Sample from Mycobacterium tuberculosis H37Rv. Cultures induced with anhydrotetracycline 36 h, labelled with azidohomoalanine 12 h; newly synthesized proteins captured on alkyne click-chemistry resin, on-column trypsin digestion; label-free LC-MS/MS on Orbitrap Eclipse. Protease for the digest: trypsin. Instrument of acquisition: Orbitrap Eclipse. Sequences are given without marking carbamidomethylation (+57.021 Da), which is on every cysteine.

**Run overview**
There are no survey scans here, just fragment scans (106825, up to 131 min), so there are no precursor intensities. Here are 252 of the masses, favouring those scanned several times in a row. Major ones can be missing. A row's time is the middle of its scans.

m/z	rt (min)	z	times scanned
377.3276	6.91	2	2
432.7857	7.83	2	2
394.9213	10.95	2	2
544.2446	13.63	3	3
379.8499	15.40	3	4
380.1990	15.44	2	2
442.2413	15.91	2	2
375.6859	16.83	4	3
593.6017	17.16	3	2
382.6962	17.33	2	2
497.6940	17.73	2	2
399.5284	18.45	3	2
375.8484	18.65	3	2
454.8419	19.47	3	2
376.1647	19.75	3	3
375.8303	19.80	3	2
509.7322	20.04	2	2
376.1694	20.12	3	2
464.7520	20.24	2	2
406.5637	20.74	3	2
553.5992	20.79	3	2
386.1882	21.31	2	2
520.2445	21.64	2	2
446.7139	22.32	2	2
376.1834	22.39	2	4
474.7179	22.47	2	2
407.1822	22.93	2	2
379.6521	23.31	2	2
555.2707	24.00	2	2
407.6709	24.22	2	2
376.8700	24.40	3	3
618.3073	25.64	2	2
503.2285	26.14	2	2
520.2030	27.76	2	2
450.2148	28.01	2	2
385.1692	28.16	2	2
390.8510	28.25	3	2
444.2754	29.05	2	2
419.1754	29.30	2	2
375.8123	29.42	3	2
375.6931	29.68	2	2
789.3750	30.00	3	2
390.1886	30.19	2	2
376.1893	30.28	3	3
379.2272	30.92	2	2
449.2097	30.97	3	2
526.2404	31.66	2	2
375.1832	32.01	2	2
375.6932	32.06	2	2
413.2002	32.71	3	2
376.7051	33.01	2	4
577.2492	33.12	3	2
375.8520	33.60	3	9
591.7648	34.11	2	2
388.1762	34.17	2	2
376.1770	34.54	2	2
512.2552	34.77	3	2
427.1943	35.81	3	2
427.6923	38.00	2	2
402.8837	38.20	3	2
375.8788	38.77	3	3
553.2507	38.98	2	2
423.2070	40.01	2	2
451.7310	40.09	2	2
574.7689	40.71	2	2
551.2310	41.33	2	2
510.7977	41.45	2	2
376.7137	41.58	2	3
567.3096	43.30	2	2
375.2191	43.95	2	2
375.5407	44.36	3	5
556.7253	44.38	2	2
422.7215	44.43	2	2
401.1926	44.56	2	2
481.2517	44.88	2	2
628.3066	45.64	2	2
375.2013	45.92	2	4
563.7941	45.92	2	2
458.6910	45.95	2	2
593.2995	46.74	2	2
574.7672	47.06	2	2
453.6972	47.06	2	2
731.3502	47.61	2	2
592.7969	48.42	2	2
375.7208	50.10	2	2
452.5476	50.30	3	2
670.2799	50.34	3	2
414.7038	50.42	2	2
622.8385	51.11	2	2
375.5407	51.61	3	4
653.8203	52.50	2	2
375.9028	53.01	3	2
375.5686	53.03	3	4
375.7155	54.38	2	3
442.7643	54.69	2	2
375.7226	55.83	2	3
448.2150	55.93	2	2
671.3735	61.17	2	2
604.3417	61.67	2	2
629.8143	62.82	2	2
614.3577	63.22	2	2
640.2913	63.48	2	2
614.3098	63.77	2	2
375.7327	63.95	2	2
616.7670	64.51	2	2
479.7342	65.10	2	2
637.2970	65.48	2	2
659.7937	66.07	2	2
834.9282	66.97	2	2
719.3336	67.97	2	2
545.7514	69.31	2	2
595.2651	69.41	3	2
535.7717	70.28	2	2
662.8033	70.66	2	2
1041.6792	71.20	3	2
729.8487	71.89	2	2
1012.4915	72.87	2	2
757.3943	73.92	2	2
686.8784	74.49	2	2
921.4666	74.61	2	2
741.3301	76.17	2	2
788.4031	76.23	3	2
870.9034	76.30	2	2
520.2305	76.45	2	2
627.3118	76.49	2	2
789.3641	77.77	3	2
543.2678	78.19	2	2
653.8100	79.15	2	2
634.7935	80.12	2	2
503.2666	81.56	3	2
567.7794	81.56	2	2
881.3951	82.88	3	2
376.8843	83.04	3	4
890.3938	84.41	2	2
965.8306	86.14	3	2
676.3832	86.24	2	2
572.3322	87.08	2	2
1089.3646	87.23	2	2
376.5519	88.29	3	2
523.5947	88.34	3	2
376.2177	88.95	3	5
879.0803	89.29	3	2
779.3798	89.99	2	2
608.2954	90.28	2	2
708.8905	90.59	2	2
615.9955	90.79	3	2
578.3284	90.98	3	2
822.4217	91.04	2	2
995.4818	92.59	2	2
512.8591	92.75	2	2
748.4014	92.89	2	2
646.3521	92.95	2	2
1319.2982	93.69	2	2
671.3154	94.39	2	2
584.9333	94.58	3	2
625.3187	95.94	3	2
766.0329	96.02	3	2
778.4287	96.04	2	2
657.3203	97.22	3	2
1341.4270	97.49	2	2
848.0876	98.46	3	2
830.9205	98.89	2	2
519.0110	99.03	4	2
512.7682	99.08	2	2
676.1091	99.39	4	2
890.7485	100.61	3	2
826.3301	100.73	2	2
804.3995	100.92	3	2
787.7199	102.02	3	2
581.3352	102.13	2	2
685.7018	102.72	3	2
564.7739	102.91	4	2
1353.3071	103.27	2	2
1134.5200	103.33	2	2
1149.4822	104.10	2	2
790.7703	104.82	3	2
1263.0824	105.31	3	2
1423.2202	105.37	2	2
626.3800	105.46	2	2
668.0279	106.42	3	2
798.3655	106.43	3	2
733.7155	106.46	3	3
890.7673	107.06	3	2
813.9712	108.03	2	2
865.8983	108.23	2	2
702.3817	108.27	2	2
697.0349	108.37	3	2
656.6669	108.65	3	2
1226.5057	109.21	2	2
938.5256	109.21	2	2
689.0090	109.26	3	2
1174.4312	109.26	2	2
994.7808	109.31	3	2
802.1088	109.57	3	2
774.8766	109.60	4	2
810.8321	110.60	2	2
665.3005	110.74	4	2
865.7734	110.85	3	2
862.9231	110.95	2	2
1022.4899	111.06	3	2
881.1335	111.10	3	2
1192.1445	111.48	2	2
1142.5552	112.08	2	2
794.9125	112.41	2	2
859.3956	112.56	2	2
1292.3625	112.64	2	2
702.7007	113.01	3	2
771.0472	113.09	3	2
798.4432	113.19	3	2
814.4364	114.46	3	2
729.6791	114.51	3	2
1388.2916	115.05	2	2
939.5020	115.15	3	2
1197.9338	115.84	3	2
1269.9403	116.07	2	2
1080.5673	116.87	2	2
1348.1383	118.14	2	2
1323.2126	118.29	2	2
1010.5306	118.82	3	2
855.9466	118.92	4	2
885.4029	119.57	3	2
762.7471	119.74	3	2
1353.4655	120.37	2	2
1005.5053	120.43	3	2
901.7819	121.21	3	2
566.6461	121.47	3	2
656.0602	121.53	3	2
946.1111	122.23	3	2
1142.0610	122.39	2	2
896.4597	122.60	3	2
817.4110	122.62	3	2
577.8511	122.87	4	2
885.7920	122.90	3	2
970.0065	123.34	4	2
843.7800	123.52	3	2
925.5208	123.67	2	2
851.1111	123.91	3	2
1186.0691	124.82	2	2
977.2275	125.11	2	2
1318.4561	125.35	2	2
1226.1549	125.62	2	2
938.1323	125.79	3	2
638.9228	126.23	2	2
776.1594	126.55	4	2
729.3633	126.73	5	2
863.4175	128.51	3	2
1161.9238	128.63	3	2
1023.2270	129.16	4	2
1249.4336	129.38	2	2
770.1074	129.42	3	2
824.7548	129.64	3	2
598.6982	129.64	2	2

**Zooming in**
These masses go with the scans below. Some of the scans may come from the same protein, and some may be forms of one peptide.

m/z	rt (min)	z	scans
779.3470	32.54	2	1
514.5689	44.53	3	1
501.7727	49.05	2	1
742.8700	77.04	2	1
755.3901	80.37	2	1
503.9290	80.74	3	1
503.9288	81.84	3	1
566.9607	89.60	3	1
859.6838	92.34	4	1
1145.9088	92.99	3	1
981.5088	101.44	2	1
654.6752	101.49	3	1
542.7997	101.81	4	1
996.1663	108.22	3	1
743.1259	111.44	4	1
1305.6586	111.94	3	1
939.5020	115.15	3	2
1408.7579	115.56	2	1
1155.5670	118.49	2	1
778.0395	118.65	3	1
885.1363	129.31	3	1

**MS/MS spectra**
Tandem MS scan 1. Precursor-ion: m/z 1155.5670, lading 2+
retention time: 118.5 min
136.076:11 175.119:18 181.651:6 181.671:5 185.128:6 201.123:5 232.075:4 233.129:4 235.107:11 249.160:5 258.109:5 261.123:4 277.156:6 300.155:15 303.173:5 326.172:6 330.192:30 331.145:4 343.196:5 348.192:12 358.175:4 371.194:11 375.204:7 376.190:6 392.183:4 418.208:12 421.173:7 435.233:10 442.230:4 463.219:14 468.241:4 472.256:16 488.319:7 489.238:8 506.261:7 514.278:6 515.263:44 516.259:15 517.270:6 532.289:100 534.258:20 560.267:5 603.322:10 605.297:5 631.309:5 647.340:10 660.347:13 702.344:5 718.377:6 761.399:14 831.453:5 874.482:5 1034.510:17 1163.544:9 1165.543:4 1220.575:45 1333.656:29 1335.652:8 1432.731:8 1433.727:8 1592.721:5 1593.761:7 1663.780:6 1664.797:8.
Peptide: ADIYALACVLGECLTGAPPYR (99%)
Source protein: Serine/threonine-protein kinase PknD (pknD, P9WI79)
Labelled peaks:
mz,ion
175.119,y1
435.233,y3
532.289,y4
603.322,y5
660.347,y6
761.399,y7
874.482,y8
1034.510,y9
1163.544,y10
1220.575,y11
1333.656,y12
1432.731,y13
1663.780,y15
300.155,b3
463.219,b4
534.258,b5
647.340,b6
718.377,b7
418.208,y3-NH3
514.278,y4-H2O
515.263,y4-NH3
506.261,a5
185.128,int AL
232.075,int AC
233.129,int PY-CO
235.107,int YA
249.160,int IY-CO
261.123,int PY
277.156,int IY
331.145,int ACV
343.196,int LTGA
348.192,int IYA
358.175,int PPY
392.183,int DIY
136.076,Y immonium
1433.727,y13 isotope

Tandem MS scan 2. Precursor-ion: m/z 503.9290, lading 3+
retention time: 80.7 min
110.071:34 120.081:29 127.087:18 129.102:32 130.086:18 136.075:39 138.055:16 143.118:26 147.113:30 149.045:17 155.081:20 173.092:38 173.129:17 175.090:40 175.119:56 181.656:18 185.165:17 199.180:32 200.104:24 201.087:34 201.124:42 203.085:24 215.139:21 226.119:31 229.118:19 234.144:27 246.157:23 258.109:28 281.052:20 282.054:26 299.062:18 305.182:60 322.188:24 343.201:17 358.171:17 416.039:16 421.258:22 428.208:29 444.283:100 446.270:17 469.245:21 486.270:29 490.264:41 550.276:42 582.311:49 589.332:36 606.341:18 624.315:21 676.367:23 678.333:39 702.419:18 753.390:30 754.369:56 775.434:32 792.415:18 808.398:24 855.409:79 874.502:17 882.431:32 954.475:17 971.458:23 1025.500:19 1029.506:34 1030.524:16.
Peptide: LISPQYSDNAVFR (90%)
Source protein: Serine/threonine-protein kinase PknD (pknD, P9WI79)
Labelled peaks:
mz,ion
175.119,y1
322.188,y2
421.258,y3
606.341,y5
808.398,y7
971.458,y8
199.180,a2
120.081,F immonium
136.075,Y immonium
Likely interfering peptide: MAM(ox)MFEDGHPLSK, charge 3, m/z 503.89; its peaks: y1 147.113, b2 203.085, y2 234.144, y4 444.283, y7 753.390, y8 882.431, y9 1029.506

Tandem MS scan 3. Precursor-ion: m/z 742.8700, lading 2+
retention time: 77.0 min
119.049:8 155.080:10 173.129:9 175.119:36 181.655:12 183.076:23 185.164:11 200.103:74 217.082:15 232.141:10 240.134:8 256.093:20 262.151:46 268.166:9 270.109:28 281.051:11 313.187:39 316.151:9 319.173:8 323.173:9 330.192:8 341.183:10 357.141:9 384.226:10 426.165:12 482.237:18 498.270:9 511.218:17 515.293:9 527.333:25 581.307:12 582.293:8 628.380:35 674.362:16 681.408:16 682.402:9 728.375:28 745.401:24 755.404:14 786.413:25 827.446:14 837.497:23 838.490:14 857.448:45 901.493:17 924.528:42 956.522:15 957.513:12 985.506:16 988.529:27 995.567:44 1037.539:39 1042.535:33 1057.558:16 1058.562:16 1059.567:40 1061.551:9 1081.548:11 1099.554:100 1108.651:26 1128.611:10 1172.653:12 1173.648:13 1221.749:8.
Peptide: PGDSATVAGPLAADSR (99%)
Source protein: Serine/threonine-protein kinase PknD (pknD, P9WI79)
Labelled peaks:
mz,ion
175.119,y1
262.151,y2
786.413,y8
857.448,y9
956.522,y10
1057.558,y11
1128.611,y12
155.080,b2
270.109,b3
357.141,b4
1037.539,b12
511.218,b6-H2O
268.166,int GPL
1058.562,y11 isotope

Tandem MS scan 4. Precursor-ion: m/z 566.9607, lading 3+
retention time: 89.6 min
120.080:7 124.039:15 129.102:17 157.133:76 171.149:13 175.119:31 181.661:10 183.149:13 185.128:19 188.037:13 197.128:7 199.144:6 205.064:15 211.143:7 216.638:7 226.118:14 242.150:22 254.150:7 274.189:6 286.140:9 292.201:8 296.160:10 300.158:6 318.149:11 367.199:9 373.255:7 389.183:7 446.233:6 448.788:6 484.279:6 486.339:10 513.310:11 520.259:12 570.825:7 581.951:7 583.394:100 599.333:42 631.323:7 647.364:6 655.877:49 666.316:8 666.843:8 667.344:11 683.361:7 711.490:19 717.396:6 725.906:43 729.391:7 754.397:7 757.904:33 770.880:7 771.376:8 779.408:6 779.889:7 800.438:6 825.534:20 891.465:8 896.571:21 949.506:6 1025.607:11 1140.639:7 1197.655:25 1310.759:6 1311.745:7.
Peptide: (pyro)-QIAAALDAAHANGVTHR (90%)
Source protein: Serine/threonine-protein kinase PknD (pknD, P9WI79)
Labelled peaks:
mz,ion
175.119,y1
683.361,y6
754.397,y7
891.465,y8
446.233,y8++
631.323,y12++
666.843,y13++
296.160,b3
367.199,b4
197.128,a2
667.344,y13++ isotope
Likely interfering peptide: ALGM(ox)LGDEANKPLVVR, charge 3, m/z 566.98; its peaks: b2 185.128, b3 242.150, y2 274.189, y3 373.255, b4 389.183, y4 486.339, y5 583.394, y6 711.490, y7 825.534, y8 896.571, y9 1025.607, y10 1140.639, y11 1197.655

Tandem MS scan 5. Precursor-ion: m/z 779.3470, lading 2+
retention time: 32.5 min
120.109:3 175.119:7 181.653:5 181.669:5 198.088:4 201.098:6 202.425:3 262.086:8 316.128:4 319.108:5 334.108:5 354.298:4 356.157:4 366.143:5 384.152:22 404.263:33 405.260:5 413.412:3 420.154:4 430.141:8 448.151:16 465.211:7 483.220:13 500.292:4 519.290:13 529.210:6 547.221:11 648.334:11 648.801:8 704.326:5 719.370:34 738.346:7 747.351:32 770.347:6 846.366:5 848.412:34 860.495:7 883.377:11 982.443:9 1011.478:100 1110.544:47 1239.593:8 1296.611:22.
Peptide: GGM(ox)GEVYEAEDTRK (99%)
Source protein: Serine/threonine-protein kinase PknD (pknD, P9WI79)
Labelled peaks:
mz,ion
404.263,y3
519.290,y4
648.334,y5
719.370,y6
848.412,y7
1011.478,y8
1110.544,y9
1239.593,y10
1296.611,y11
262.086,b3
319.108,b4
448.151,b5
547.221,b6
198.088,b3-CH4SO
384.152,b5-CH4SO
430.141,b5-H2O
483.220,b6-CH4SO
529.210,b6-H2O
846.366,b9-CH4SO
420.154,a5
747.351,precursor-CH4SO++
770.347,precursor-H2O++
334.108,int M(ox)GE

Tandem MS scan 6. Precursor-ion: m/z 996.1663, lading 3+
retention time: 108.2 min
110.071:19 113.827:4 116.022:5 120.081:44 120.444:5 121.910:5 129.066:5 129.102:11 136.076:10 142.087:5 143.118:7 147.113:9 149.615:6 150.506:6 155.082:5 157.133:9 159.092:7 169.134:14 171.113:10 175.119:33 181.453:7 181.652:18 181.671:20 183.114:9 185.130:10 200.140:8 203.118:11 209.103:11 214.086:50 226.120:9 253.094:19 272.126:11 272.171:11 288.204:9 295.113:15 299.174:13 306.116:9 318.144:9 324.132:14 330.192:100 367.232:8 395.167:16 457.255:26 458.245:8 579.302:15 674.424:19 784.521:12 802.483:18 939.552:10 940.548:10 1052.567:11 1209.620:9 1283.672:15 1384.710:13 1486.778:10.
Peptide: FM(ox)SAGDLAIAAHDALTTSEQHQATTILR isolated at M+1 (90%)
Source protein: Serine/threonine-protein kinase PknD (pknD, P9WI79)
Labelled peaks:
mz,ion
175.119,y1
288.204,y2
674.424,y6
802.483,y7
939.552,y8
1283.672,y11
1384.710,y12
295.113,b2
318.144,b3-CH4SO
306.116,int M(ox)SA
324.132,int AHD
395.167,int EQH
110.071,H immonium
120.081,F immonium
940.548,y8 isotope

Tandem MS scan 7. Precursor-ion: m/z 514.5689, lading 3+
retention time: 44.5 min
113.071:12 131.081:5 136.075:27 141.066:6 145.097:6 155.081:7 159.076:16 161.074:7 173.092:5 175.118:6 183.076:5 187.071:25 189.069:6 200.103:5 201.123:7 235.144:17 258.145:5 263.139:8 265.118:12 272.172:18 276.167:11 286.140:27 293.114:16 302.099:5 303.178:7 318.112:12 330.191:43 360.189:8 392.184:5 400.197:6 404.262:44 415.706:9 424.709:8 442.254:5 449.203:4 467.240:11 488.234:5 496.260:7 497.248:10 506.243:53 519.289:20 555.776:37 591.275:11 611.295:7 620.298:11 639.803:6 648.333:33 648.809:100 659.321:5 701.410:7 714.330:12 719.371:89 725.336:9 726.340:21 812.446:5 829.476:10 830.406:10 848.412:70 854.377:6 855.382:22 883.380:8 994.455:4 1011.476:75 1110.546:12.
Relative to scan 5, the neutral mass is about 15.99 Da lighter. Shared peaks include that scan's y3, y4, y5, y6, y7, y8 and y9.
Peptide: GGMGEVYEAEDTRK (99%)
Source protein: Serine/threonine-protein kinase PknD (pknD, P9WI79)
Labelled peaks:
mz,ion
404.262,y3
519.289,y4
648.333,y5
719.371,y6
360.189,y6++
848.412,y7
424.709,y7++
1011.476,y8
506.243,y8++
1110.546,y9
555.776,y9++
620.298,y10++
648.809,y11++
714.330,y12++
830.406,y7-H2O
415.706,y7-H2O++
994.455,y8-NH3
611.295,y10-H2O++
639.803,y11-H2O++
159.076,int GE-CO
161.074,int GM-CO
187.071,int GE
189.069,int GM
235.144,int VY-CO
263.139,int VY
265.118,int YE-CO
286.140,int GEV
293.114,int YE
318.112,int MGE
392.184,int EVY
449.203,int GEVY
136.075,Y immonium

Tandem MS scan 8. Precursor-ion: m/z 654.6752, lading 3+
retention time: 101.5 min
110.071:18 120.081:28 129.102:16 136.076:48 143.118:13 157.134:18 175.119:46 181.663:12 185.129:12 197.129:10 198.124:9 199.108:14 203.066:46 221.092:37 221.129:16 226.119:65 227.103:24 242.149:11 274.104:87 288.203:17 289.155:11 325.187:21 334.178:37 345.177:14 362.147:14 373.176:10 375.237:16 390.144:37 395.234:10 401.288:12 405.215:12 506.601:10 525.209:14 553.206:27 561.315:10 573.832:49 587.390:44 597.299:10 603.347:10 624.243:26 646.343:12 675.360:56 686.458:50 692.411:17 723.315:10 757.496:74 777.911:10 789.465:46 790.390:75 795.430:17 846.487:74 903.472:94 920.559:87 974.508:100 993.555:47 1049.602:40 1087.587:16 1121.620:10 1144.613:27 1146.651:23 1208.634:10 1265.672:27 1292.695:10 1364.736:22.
Peptide: SDAVPQVGSQFGPYQLLR (99%)
Source protein: Serine/threonine-protein kinase PknD (pknD, P9WI79)
Labelled peaks:
mz,ion
175.119,y1
288.203,y2
401.288,y3
692.411,y5
789.465,y6
395.234,y6++
846.487,y7
993.555,y8
1121.620,y9
561.315,y9++
1208.634,y10
1265.672,y11
1364.736,y12
795.430,y14++
203.066,b2
274.104,b3
373.176,b4
345.177,a4
325.187,int VPQ
405.215,int YQL
597.299,int PQVGSQ
120.081,F immonium
136.076,Y immonium

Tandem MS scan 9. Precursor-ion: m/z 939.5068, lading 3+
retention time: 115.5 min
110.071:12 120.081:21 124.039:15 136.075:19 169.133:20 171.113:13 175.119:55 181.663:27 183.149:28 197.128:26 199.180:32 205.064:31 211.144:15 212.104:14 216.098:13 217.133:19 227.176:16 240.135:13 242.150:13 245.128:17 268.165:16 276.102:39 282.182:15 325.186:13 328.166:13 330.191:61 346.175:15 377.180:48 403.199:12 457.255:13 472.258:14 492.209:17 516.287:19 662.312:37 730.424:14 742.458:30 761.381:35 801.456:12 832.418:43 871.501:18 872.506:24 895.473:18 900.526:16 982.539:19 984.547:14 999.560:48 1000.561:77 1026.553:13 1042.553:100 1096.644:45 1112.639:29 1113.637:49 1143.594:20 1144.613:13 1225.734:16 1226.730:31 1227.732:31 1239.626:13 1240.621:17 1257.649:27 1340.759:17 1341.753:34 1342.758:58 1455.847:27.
Peptide: LLAGSTTSTVLPFTGLNTPLAVAVDSDR (90%)
Source protein: Serine/threonine-protein kinase PknD (pknD, P9WI79)
Labelled peaks:
mz,ion
175.119,y1
377.180,y3
492.209,y4
662.312,y6
761.381,y7
832.418,y8
1042.553,y10
1143.594,y11
1257.649,y12
227.176,b2
1239.626,y12-H2O
1240.621,y12-NH3
199.180,a2
216.098,int AGS
242.150,int LAG
282.182,int PLA
328.166,int PFT-H2O
346.175,int PFT
403.199,int PFTG
516.287,int PFTGL
120.081,F immonium
Likely interfering peptide: GM(ox)AFLDLIQEGNLGLIR, charge 2, m/z 938.51; its peaks: b2 205.064, b3 276.102, y7 742.458, y8 871.501, y9 999.560, y10 1112.639, y11 1225.734, y12 1340.759

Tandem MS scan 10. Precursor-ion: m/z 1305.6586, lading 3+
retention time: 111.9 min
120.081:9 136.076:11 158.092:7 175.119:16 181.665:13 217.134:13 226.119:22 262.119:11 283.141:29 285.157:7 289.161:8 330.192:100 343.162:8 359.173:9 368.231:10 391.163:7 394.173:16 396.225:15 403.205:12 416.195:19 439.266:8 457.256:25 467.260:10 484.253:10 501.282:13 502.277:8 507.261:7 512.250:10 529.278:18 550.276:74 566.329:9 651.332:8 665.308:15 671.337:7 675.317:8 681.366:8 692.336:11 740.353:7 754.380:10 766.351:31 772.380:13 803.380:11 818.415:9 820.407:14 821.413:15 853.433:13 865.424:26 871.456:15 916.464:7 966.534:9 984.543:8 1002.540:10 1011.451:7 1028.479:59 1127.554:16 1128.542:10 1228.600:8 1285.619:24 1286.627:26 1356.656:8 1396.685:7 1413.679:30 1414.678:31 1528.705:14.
Peptide: LATGSTGTTVLPFNGLYQPQGLAVDGAGTVYVTDFNNR (90%)
Source protein: Serine/threonine-protein kinase PknD (pknD, P9WI79)
Labelled peaks:
mz,ion
175.119,y1
289.161,y2
403.205,y3
550.276,y4
665.308,y5
766.351,y6
865.424,y7
1028.479,y8
1127.554,y9
1228.600,y10
1285.619,y11
1356.656,y12
1413.679,y13
1528.705,y14
1002.540,b11
158.092,y1-NH3
1011.451,y8-NH3
671.337,b8-H2O
772.380,b9-H2O
871.456,b10-H2O
984.543,b11-H2O
226.119,int QP
262.119,int FN
283.141,int PQG
285.157,int NGL
343.162,int AVDG
359.173,int PFN
396.225,int PQGL
416.195,int PFNG
467.260,int PQGLA
529.278,int PFNGL
566.329,int PQGLAV
120.081,F immonium
136.076,Y immonium
1286.627,y11 isotope
1414.678,y13 isotope

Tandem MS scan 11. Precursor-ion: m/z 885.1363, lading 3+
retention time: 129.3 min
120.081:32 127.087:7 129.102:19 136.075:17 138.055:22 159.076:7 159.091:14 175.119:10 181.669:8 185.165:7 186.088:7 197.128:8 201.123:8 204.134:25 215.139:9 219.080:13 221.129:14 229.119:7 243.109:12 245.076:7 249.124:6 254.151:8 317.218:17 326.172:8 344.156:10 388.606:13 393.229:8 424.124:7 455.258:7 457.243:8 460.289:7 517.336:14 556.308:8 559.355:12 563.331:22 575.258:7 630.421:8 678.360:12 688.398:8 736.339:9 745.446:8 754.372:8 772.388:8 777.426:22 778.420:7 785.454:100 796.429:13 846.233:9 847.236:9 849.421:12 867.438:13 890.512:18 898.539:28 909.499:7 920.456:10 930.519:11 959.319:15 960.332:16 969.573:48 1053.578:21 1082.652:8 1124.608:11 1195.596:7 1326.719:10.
Peptide: DVKPENILVTASDFAYLVDFGIAR (90%)
Source protein: Serine/threonine-protein kinase PknD (pknD, P9WI79)
Labelled peaks:
mz,ion
175.119,y1
563.331,y5
678.360,y6
777.426,y7
890.512,y8
1053.578,y9
1124.608,y10
796.429,b7
909.499,b8
455.258,b8++
326.172,b3-NH3
778.420,b7-H2O
120.081,F immonium
136.075,Y immonium
Likely interfering peptide: TFFGETALAAGFIDEIALPEVVVSR, charge 3, m/z 884.80; its peaks: b2 249.124, y4 460.289, y5 559.355, y6 688.398, y7 785.454, y8 898.539, y9 969.573, y10 1082.652

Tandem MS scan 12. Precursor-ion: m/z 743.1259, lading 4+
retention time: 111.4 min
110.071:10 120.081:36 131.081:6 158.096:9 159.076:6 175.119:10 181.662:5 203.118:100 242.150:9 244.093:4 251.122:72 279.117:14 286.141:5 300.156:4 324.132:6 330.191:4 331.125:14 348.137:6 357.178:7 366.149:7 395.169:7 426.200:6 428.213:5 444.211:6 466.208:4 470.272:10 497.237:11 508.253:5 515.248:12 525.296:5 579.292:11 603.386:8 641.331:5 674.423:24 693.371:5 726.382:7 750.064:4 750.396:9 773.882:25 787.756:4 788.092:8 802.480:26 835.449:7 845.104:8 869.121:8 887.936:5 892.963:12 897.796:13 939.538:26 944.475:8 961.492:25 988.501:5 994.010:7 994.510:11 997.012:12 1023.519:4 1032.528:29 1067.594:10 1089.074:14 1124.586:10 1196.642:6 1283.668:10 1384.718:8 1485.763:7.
Peptide: FMSAGDLAIAAHDALTTSEQHQATTILR (99%)
Source protein: Serine/threonine-protein kinase PknD (pknD, P9WI79)
Labelled peaks:
mz,ion
175.119,y1
603.386,y5
674.423,y6
802.480,y7
939.538,y8
470.272,y8++
1067.594,y9
1196.642,y10
1283.668,y11
1384.718,y12
1485.763,y13
835.449,y15++
892.963,y16++
961.492,y17++
641.331,y17+++
997.012,y18++
1032.528,y19++
1089.074,y20++
726.382,y20+++
1124.586,y21++
750.064,y21+++
787.756,y22+++
845.104,y24+++
897.796,y26+++
279.117,b2
366.149,b3
525.296,y9-H2O++
988.501,y18-NH3++
1023.519,y19-H2O++
348.137,b3-H2O
251.122,a2
131.081,int SA-CO
159.076,int SA
244.093,int AGD
286.141,int GDL
300.156,int DLA
324.132,int AHD
331.125,int SAGD
357.178,int AGDL
395.169,int EQH
110.071,H immonium
120.081,F immonium
750.396,y21+++ isotope
788.092,y22+++ isotope

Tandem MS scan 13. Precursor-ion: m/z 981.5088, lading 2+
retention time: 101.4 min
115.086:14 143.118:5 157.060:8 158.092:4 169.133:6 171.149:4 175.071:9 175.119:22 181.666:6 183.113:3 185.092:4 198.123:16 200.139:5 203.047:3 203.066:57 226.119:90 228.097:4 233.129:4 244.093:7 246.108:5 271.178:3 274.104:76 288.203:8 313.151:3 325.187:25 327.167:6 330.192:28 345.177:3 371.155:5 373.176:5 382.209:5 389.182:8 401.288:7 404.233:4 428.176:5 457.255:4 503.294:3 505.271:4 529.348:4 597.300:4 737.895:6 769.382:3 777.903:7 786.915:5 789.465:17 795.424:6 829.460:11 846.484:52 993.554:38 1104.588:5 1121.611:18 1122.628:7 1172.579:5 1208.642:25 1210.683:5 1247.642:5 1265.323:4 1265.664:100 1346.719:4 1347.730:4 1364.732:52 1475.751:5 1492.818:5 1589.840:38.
Same neutral mass as scan 8, in a different charge state and at about the same time. The peaks in common include scan 8's y6, y7, y8, y9, y10, y11, y12 and y14++.
Peptide: SDAVPQVGSQFGPYQLLR (99%)
Source protein: Serine/threonine-protein kinase PknD (pknD, P9WI79)
Labelled peaks:
mz,ion
175.119,y1
288.203,y2
401.288,y3
529.348,y4
789.465,y6
846.484,y7
993.554,y8
1121.611,y9
1208.642,y10
1265.664,y11
1364.732,y12
1589.840,y14
795.424,y14++
203.066,b2
274.104,b3
373.176,b4
158.092,y1-NH3
271.178,y2-NH3
829.460,y7-NH3
1104.588,y9-NH3
1247.642,y11-H2O
1346.719,y12-H2O
737.895,y13-H2O++
786.915,y14-NH3++
175.071,a2
246.108,a3
345.177,a4
198.123,int PQ-CO
226.119,int PQ
325.187,int VPQ
382.209,int PQVG
389.182,int PYQ
597.300,int PQVGSQ
1347.730,y12-H2O isotope

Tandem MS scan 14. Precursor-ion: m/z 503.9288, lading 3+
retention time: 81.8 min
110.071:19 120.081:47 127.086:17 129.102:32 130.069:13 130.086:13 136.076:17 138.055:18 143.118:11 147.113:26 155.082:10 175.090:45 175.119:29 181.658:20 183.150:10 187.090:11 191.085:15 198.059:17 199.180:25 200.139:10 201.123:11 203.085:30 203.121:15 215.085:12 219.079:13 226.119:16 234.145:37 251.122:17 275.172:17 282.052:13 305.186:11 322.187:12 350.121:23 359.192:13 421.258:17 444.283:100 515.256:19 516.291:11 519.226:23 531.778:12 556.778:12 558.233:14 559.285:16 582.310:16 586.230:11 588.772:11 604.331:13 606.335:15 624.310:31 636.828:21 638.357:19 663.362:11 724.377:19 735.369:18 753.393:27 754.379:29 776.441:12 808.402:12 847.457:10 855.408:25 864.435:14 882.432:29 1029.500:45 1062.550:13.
Same precursor as scan 2. The peaks in common include scan 2's y1, y2, y3, y5 and y7.
Peptide: LISPQYSDNAVFR (90%)
Source protein: Serine/threonine-protein kinase PknD (pknD, P9WI79)
Labelled peaks:
mz,ion
175.119,y1
322.187,y2
421.258,y3
606.335,y5
808.402,y7
199.180,a2
120.081,F immonium
136.076,Y immonium
Likely interfering peptide: MAM(ox)MFEDGHPLSK, charge 3, m/z 503.89; its peaks: y1 147.113, b2 203.085, y2 234.145, b3 350.121, y4 444.283, y7 753.393, y8 882.432, y9 1029.500

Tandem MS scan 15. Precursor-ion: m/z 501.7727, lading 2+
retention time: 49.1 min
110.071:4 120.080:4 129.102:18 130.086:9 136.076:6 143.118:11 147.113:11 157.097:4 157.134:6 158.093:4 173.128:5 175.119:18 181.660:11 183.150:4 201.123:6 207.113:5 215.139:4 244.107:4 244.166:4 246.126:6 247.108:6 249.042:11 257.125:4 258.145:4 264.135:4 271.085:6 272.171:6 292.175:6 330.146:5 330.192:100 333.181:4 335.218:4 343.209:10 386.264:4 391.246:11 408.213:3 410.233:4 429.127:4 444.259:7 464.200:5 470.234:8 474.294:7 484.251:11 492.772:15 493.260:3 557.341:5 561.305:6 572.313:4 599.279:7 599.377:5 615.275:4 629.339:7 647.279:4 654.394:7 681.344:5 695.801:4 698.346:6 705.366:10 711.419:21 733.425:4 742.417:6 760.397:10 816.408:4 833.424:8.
Peptide: QYGPLTPAR (99%)
Source protein: Serine/threonine-protein kinase PknD (pknD, P9WI79)
Labelled peaks:
mz,ion
175.119,y1
343.209,y3
444.259,y4
557.341,y5
654.394,y6
711.419,y7
158.093,y1-NH3
264.135,a2
493.260,precursor-NH3++
136.076,Y immonium

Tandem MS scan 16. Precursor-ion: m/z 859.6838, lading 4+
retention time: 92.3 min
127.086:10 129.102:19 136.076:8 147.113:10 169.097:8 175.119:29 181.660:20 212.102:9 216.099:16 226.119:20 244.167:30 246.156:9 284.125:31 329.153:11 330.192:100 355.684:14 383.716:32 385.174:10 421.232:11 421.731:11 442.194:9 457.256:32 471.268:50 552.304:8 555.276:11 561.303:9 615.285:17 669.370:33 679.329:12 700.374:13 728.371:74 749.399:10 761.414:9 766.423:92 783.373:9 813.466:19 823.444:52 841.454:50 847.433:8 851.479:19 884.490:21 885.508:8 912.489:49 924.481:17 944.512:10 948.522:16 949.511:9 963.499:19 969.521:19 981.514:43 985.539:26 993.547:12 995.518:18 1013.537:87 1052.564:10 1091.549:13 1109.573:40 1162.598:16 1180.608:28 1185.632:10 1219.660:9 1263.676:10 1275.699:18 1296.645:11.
Peptide: RGDNATLLATPADTGLSQSESGIAGAGTGPPTPGAAR (99%)
Source protein: Serine/threonine-protein kinase PknD (pknD, P9WI79)
Labelled peaks:
mz,ion
175.119,y1
246.156,y2
471.268,y5
669.370,y7
766.423,y8
383.716,y8++
823.444,y9
981.514,y11
1109.573,y13
1180.608,y14
329.153,b3
615.285,b6
728.371,b7
841.454,b8
421.232,b8++
912.489,b9
1013.537,b10
1296.645,b13
749.399,y8-NH3
963.499,y11-H2O
1091.549,y13-H2O
1162.598,y14-H2O
355.684,b7-H2O++
995.518,b10-H2O
700.374,a7
985.539,a10
169.097,int PA
216.099,int SQ
226.119,int PGA
284.125,int PAD
385.174,int TPAD
442.194,int PADTG
555.276,int PADTGL
421.731,b8++ isotope

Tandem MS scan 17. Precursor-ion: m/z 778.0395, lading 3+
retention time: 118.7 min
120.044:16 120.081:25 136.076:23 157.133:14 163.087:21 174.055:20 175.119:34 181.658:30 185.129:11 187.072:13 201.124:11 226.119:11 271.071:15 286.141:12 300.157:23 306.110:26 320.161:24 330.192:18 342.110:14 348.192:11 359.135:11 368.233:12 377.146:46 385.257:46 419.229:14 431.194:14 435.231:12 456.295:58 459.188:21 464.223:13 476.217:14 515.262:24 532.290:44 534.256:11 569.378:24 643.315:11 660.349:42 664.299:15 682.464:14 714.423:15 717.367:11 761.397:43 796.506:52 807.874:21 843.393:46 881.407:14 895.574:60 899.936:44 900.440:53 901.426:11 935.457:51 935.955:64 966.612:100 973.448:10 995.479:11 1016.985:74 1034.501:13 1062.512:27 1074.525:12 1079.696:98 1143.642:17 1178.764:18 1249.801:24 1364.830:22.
Compared with scan 1, this peptide measures about 21.98 Da heavier. Shared peaks include scan 1's b3, b5, y1, y3, y4, y6, y7 and y9.
Peptide: ADIYALACVLGECLTGAPPYR + a sodium ion in place of a proton (+21.982 Da) (site open) (90%)
Source protein: Serine/threonine-protein kinase PknD (pknD, P9WI79)
Labelled peaks:
mz,ion
175.119,y1
435.231,y3
532.290,y4
660.349,y6
761.397,y7
1034.501,y9
807.874,y14++
843.393,y15++
899.936,y16++
935.457,y17++
1016.985,y18++
187.072,b2
300.157,b3
534.256,b5
515.262,y4-NH3
643.315,y6-NH3
226.119,int GAP
348.192,int IYA
419.229,int YALA
136.076,Y immonium
900.440,y16++ isotope
935.955,y17++ isotope

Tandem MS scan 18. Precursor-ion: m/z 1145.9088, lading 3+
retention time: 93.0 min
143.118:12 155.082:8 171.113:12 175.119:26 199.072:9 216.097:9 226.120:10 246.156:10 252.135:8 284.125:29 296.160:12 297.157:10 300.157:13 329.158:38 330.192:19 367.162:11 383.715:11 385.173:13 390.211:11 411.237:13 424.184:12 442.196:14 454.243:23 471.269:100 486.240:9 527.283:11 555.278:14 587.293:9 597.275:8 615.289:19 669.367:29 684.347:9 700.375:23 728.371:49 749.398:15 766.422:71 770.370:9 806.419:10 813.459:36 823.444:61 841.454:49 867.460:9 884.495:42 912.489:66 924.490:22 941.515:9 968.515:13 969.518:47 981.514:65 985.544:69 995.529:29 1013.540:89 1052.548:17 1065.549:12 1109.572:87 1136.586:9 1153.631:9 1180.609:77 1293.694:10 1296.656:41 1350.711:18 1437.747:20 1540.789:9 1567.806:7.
Same neutral mass as scan 16, at another charge. Shared peaks include that scan's y5, y7, y8, y8++, y9, y11, y13 and y14.
Peptide: RGDNATLLATPADTGLSQSESGIAGAGTGPPTPGAAR (99%)
Source protein: Serine/threonine-protein kinase PknD (pknD, P9WI79)
Labelled peaks:
mz,ion
175.119,y1
246.156,y2
471.269,y5
669.367,y7
766.422,y8
383.715,y8++
823.444,y9
924.490,y10
981.514,y11
1052.548,y12
1109.572,y13
1180.609,y14
1293.694,y15
1350.711,y16
1437.747,y17
329.158,b3
615.289,b6
728.371,b7
841.454,b8
912.489,b9
1013.540,b10
1296.656,b13
1567.806,b16
454.243,y5-NH3
749.398,y8-NH3
806.419,y9-NH3
597.275,b6-H2O
995.529,b10-H2O
587.293,a6
700.375,a7
813.459,a8
884.495,a9
985.544,a10
143.118,int GL-CO
155.082,int GP
171.113,int GL
216.097,int SQ
226.120,int PGA
252.135,int GPP
284.125,int PAD
296.160,int PPT
297.157,int PGAA
385.173,int TPAD
442.196,int PADTG
555.278,int PADTGL

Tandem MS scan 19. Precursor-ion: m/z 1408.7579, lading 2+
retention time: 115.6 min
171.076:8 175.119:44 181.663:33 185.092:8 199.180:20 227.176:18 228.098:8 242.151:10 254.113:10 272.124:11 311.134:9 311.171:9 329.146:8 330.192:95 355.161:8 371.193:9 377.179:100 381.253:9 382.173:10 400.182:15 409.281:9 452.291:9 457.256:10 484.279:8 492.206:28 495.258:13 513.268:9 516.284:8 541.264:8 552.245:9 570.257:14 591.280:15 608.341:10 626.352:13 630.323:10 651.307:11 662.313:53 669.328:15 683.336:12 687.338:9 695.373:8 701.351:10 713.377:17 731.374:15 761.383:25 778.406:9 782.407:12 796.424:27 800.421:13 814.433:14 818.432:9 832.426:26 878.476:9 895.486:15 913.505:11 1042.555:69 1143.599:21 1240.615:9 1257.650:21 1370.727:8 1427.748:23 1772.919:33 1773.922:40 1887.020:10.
The same neutral mass as scan 9, at another charge and at about the same time. Recurring here: scan 9's y1, y3, y4, y6, y7, y10, y11 and y12.
Peptide: LLAGSTTSTVLPFTGLNTPLAVAVDSDR (99%)
Source protein: Serine/threonine-protein kinase PknD (pknD, P9WI79)
Labelled peaks:
mz,ion
175.119,y1
377.179,y3
492.206,y4
591.280,y5
662.313,y6
761.383,y7
1042.555,y10
1143.599,y11
1257.650,y12
1370.727,y13
1427.748,y14
1772.919,y17
227.176,b2
1240.615,y12-NH3
626.352,b7-H2O
713.377,b8-H2O
814.433,b9-H2O
913.505,b10-H2O
199.180,a2
242.151,int LAG
381.253,int PLAV
452.291,int PLAVA
516.284,int PFTGL
630.323,int PFTGLN
1773.922,y17 isotope

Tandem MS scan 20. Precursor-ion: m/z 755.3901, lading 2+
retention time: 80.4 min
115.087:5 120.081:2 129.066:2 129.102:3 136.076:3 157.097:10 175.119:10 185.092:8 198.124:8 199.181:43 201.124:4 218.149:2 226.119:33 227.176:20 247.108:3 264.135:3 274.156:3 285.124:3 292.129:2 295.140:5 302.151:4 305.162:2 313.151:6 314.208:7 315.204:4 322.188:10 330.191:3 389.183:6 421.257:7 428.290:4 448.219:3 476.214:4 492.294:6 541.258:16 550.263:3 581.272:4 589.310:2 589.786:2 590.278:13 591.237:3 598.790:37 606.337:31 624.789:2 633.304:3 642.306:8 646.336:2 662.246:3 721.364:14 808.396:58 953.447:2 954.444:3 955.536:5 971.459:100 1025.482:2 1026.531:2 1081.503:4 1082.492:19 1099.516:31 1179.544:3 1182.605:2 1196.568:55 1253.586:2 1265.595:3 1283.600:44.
The same neutral mass as scan 2, in a different charge state and at about the same time. The peaks in common include scan 2's y1, y2, y3, y5, y7 and y8.
Peptide: LISPQYSDNAVFR (99%)
Source protein: Serine/threonine-protein kinase PknD (pknD, P9WI79)
Labelled peaks:
mz,ion
175.119,y1
322.188,y2
421.257,y3
492.294,y4
606.337,y5
721.364,y6
808.396,y7
971.459,y8
1099.516,y9
550.263,y9++
1196.568,y10
598.790,y10++
1283.600,y11
642.306,y11++
227.176,b2
314.208,b3
305.162,y2-NH3
589.310,y5-NH3
953.447,y8-H2O
1081.503,y9-H2O
1082.492,y9-NH3
541.258,y9-H2O++
1179.544,y10-NH3
589.786,y10-H2O++
590.278,y10-NH3++
1265.595,y11-H2O
633.304,y11-H2O++
199.181,a2
157.097,int SP-CO
185.092,int SP
198.124,int PQ-CO
201.124,int IS
226.119,int PQ
264.135,int QY-CO
292.129,int QY
295.140,int SPQ-H2O
313.151,int SPQ
389.183,int PQY
476.214,int SPQY
120.081,F immonium
136.076,Y immonium

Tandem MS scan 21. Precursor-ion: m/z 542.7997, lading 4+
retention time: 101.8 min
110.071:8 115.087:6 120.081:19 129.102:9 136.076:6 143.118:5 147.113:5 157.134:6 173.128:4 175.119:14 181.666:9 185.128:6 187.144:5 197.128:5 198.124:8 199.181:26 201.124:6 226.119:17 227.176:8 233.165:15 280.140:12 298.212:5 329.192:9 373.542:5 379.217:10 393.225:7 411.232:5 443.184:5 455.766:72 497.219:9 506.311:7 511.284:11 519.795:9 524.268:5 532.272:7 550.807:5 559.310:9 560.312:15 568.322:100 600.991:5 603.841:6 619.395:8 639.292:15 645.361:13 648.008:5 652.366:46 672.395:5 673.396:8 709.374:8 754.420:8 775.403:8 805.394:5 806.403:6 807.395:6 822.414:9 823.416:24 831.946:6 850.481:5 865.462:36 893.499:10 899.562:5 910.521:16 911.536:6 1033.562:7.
Peptide: LIAAHLMDPAPQPSQLRPGR (99%)
Source protein: Serine/threonine-protein kinase PknD (pknD, P9WI79)
Labelled peaks:
mz,ion
175.119,y1
329.192,y3
910.521,y8
455.766,y8++
519.795,y9++
568.322,y10++
379.217,y10+++
603.841,y11++
652.366,y12++
775.403,y14++
831.946,y15++
648.008,y18+++
227.176,b2
298.212,b3
506.311,b5
619.395,b6
865.462,b8
1033.562,b10
893.499,y8-NH3
511.284,y9-NH3++
559.310,y10-H2O++
199.181,a2
157.134,int IA-CO
185.128,int IA
198.124,int PQ-CO
226.119,int PQ
280.140,int AAH
393.225,int IAAH
497.219,int HLMD
110.071,H immonium

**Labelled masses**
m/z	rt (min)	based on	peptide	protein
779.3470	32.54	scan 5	GGM(ox)GEVYEAEDTRK	pknD
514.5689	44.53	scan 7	GGMGEVYEAEDTRK	pknD
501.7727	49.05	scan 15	QYGPLTPAR	pknD
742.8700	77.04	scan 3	PGDSATVAGPLAADSR	pknD
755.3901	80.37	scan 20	LISPQYSDNAVFR	pknD
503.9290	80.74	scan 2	LISPQYSDNAVFR	pknD
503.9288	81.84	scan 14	LISPQYSDNAVFR	pknD
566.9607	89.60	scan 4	(pyro)-QIAAALDAAHANGVTHR	pknD
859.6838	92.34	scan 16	RGDNATLLATPADTGLSQSESGIAGAGTGPPTPGAAR	pknD
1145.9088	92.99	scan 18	RGDNATLLATPADTGLSQSESGIAGAGTGPPTPGAAR	pknD
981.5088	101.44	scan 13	SDAVPQVGSQFGPYQLLR	pknD
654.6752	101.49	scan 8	SDAVPQVGSQFGPYQLLR	pknD
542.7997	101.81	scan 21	LIAAHLMDPAPQPSQLRPGR	pknD
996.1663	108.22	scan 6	FM(ox)SAGDLAIAAHDALTTSEQHQATTILR isolated at M+1	pknD
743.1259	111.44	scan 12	FMSAGDLAIAAHDALTTSEQHQATTILR	pknD
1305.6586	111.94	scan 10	LATGSTGTTVLPFNGLYQPQGLAVDGAGTVYVTDFNNR	pknD
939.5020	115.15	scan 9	LLAGSTTSTVLPFTGLNTPLAVAVDSDR	pknD
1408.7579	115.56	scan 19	LLAGSTTSTVLPFTGLNTPLAVAVDSDR	pknD
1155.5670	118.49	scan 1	ADIYALACVLGECLTGAPPYR	pknD
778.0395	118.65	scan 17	ADIYALACVLGECLTGAPPYR + a sodium ion in place of a proton (+21.982 Da) (site open)	pknD
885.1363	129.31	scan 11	DVKPENILVTASDFAYLVDFGIAR	pknD

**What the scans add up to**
- Scans 1, 2, 3, 4, 5, 6, 7, 8, 9, 10, 11, 12, 13, 14, 15, 16, 17, 18, 19, 20 and 21: 13 peptides of Serine/threonine-protein kinase PknD (pknD, P9WI79). These scans cover residues 2-19, 24-37, 45-57, 106-114, 121-161, 195-215, 222-241, 262-326, 329-344, 453-490 and 620-647 of its 664 residues.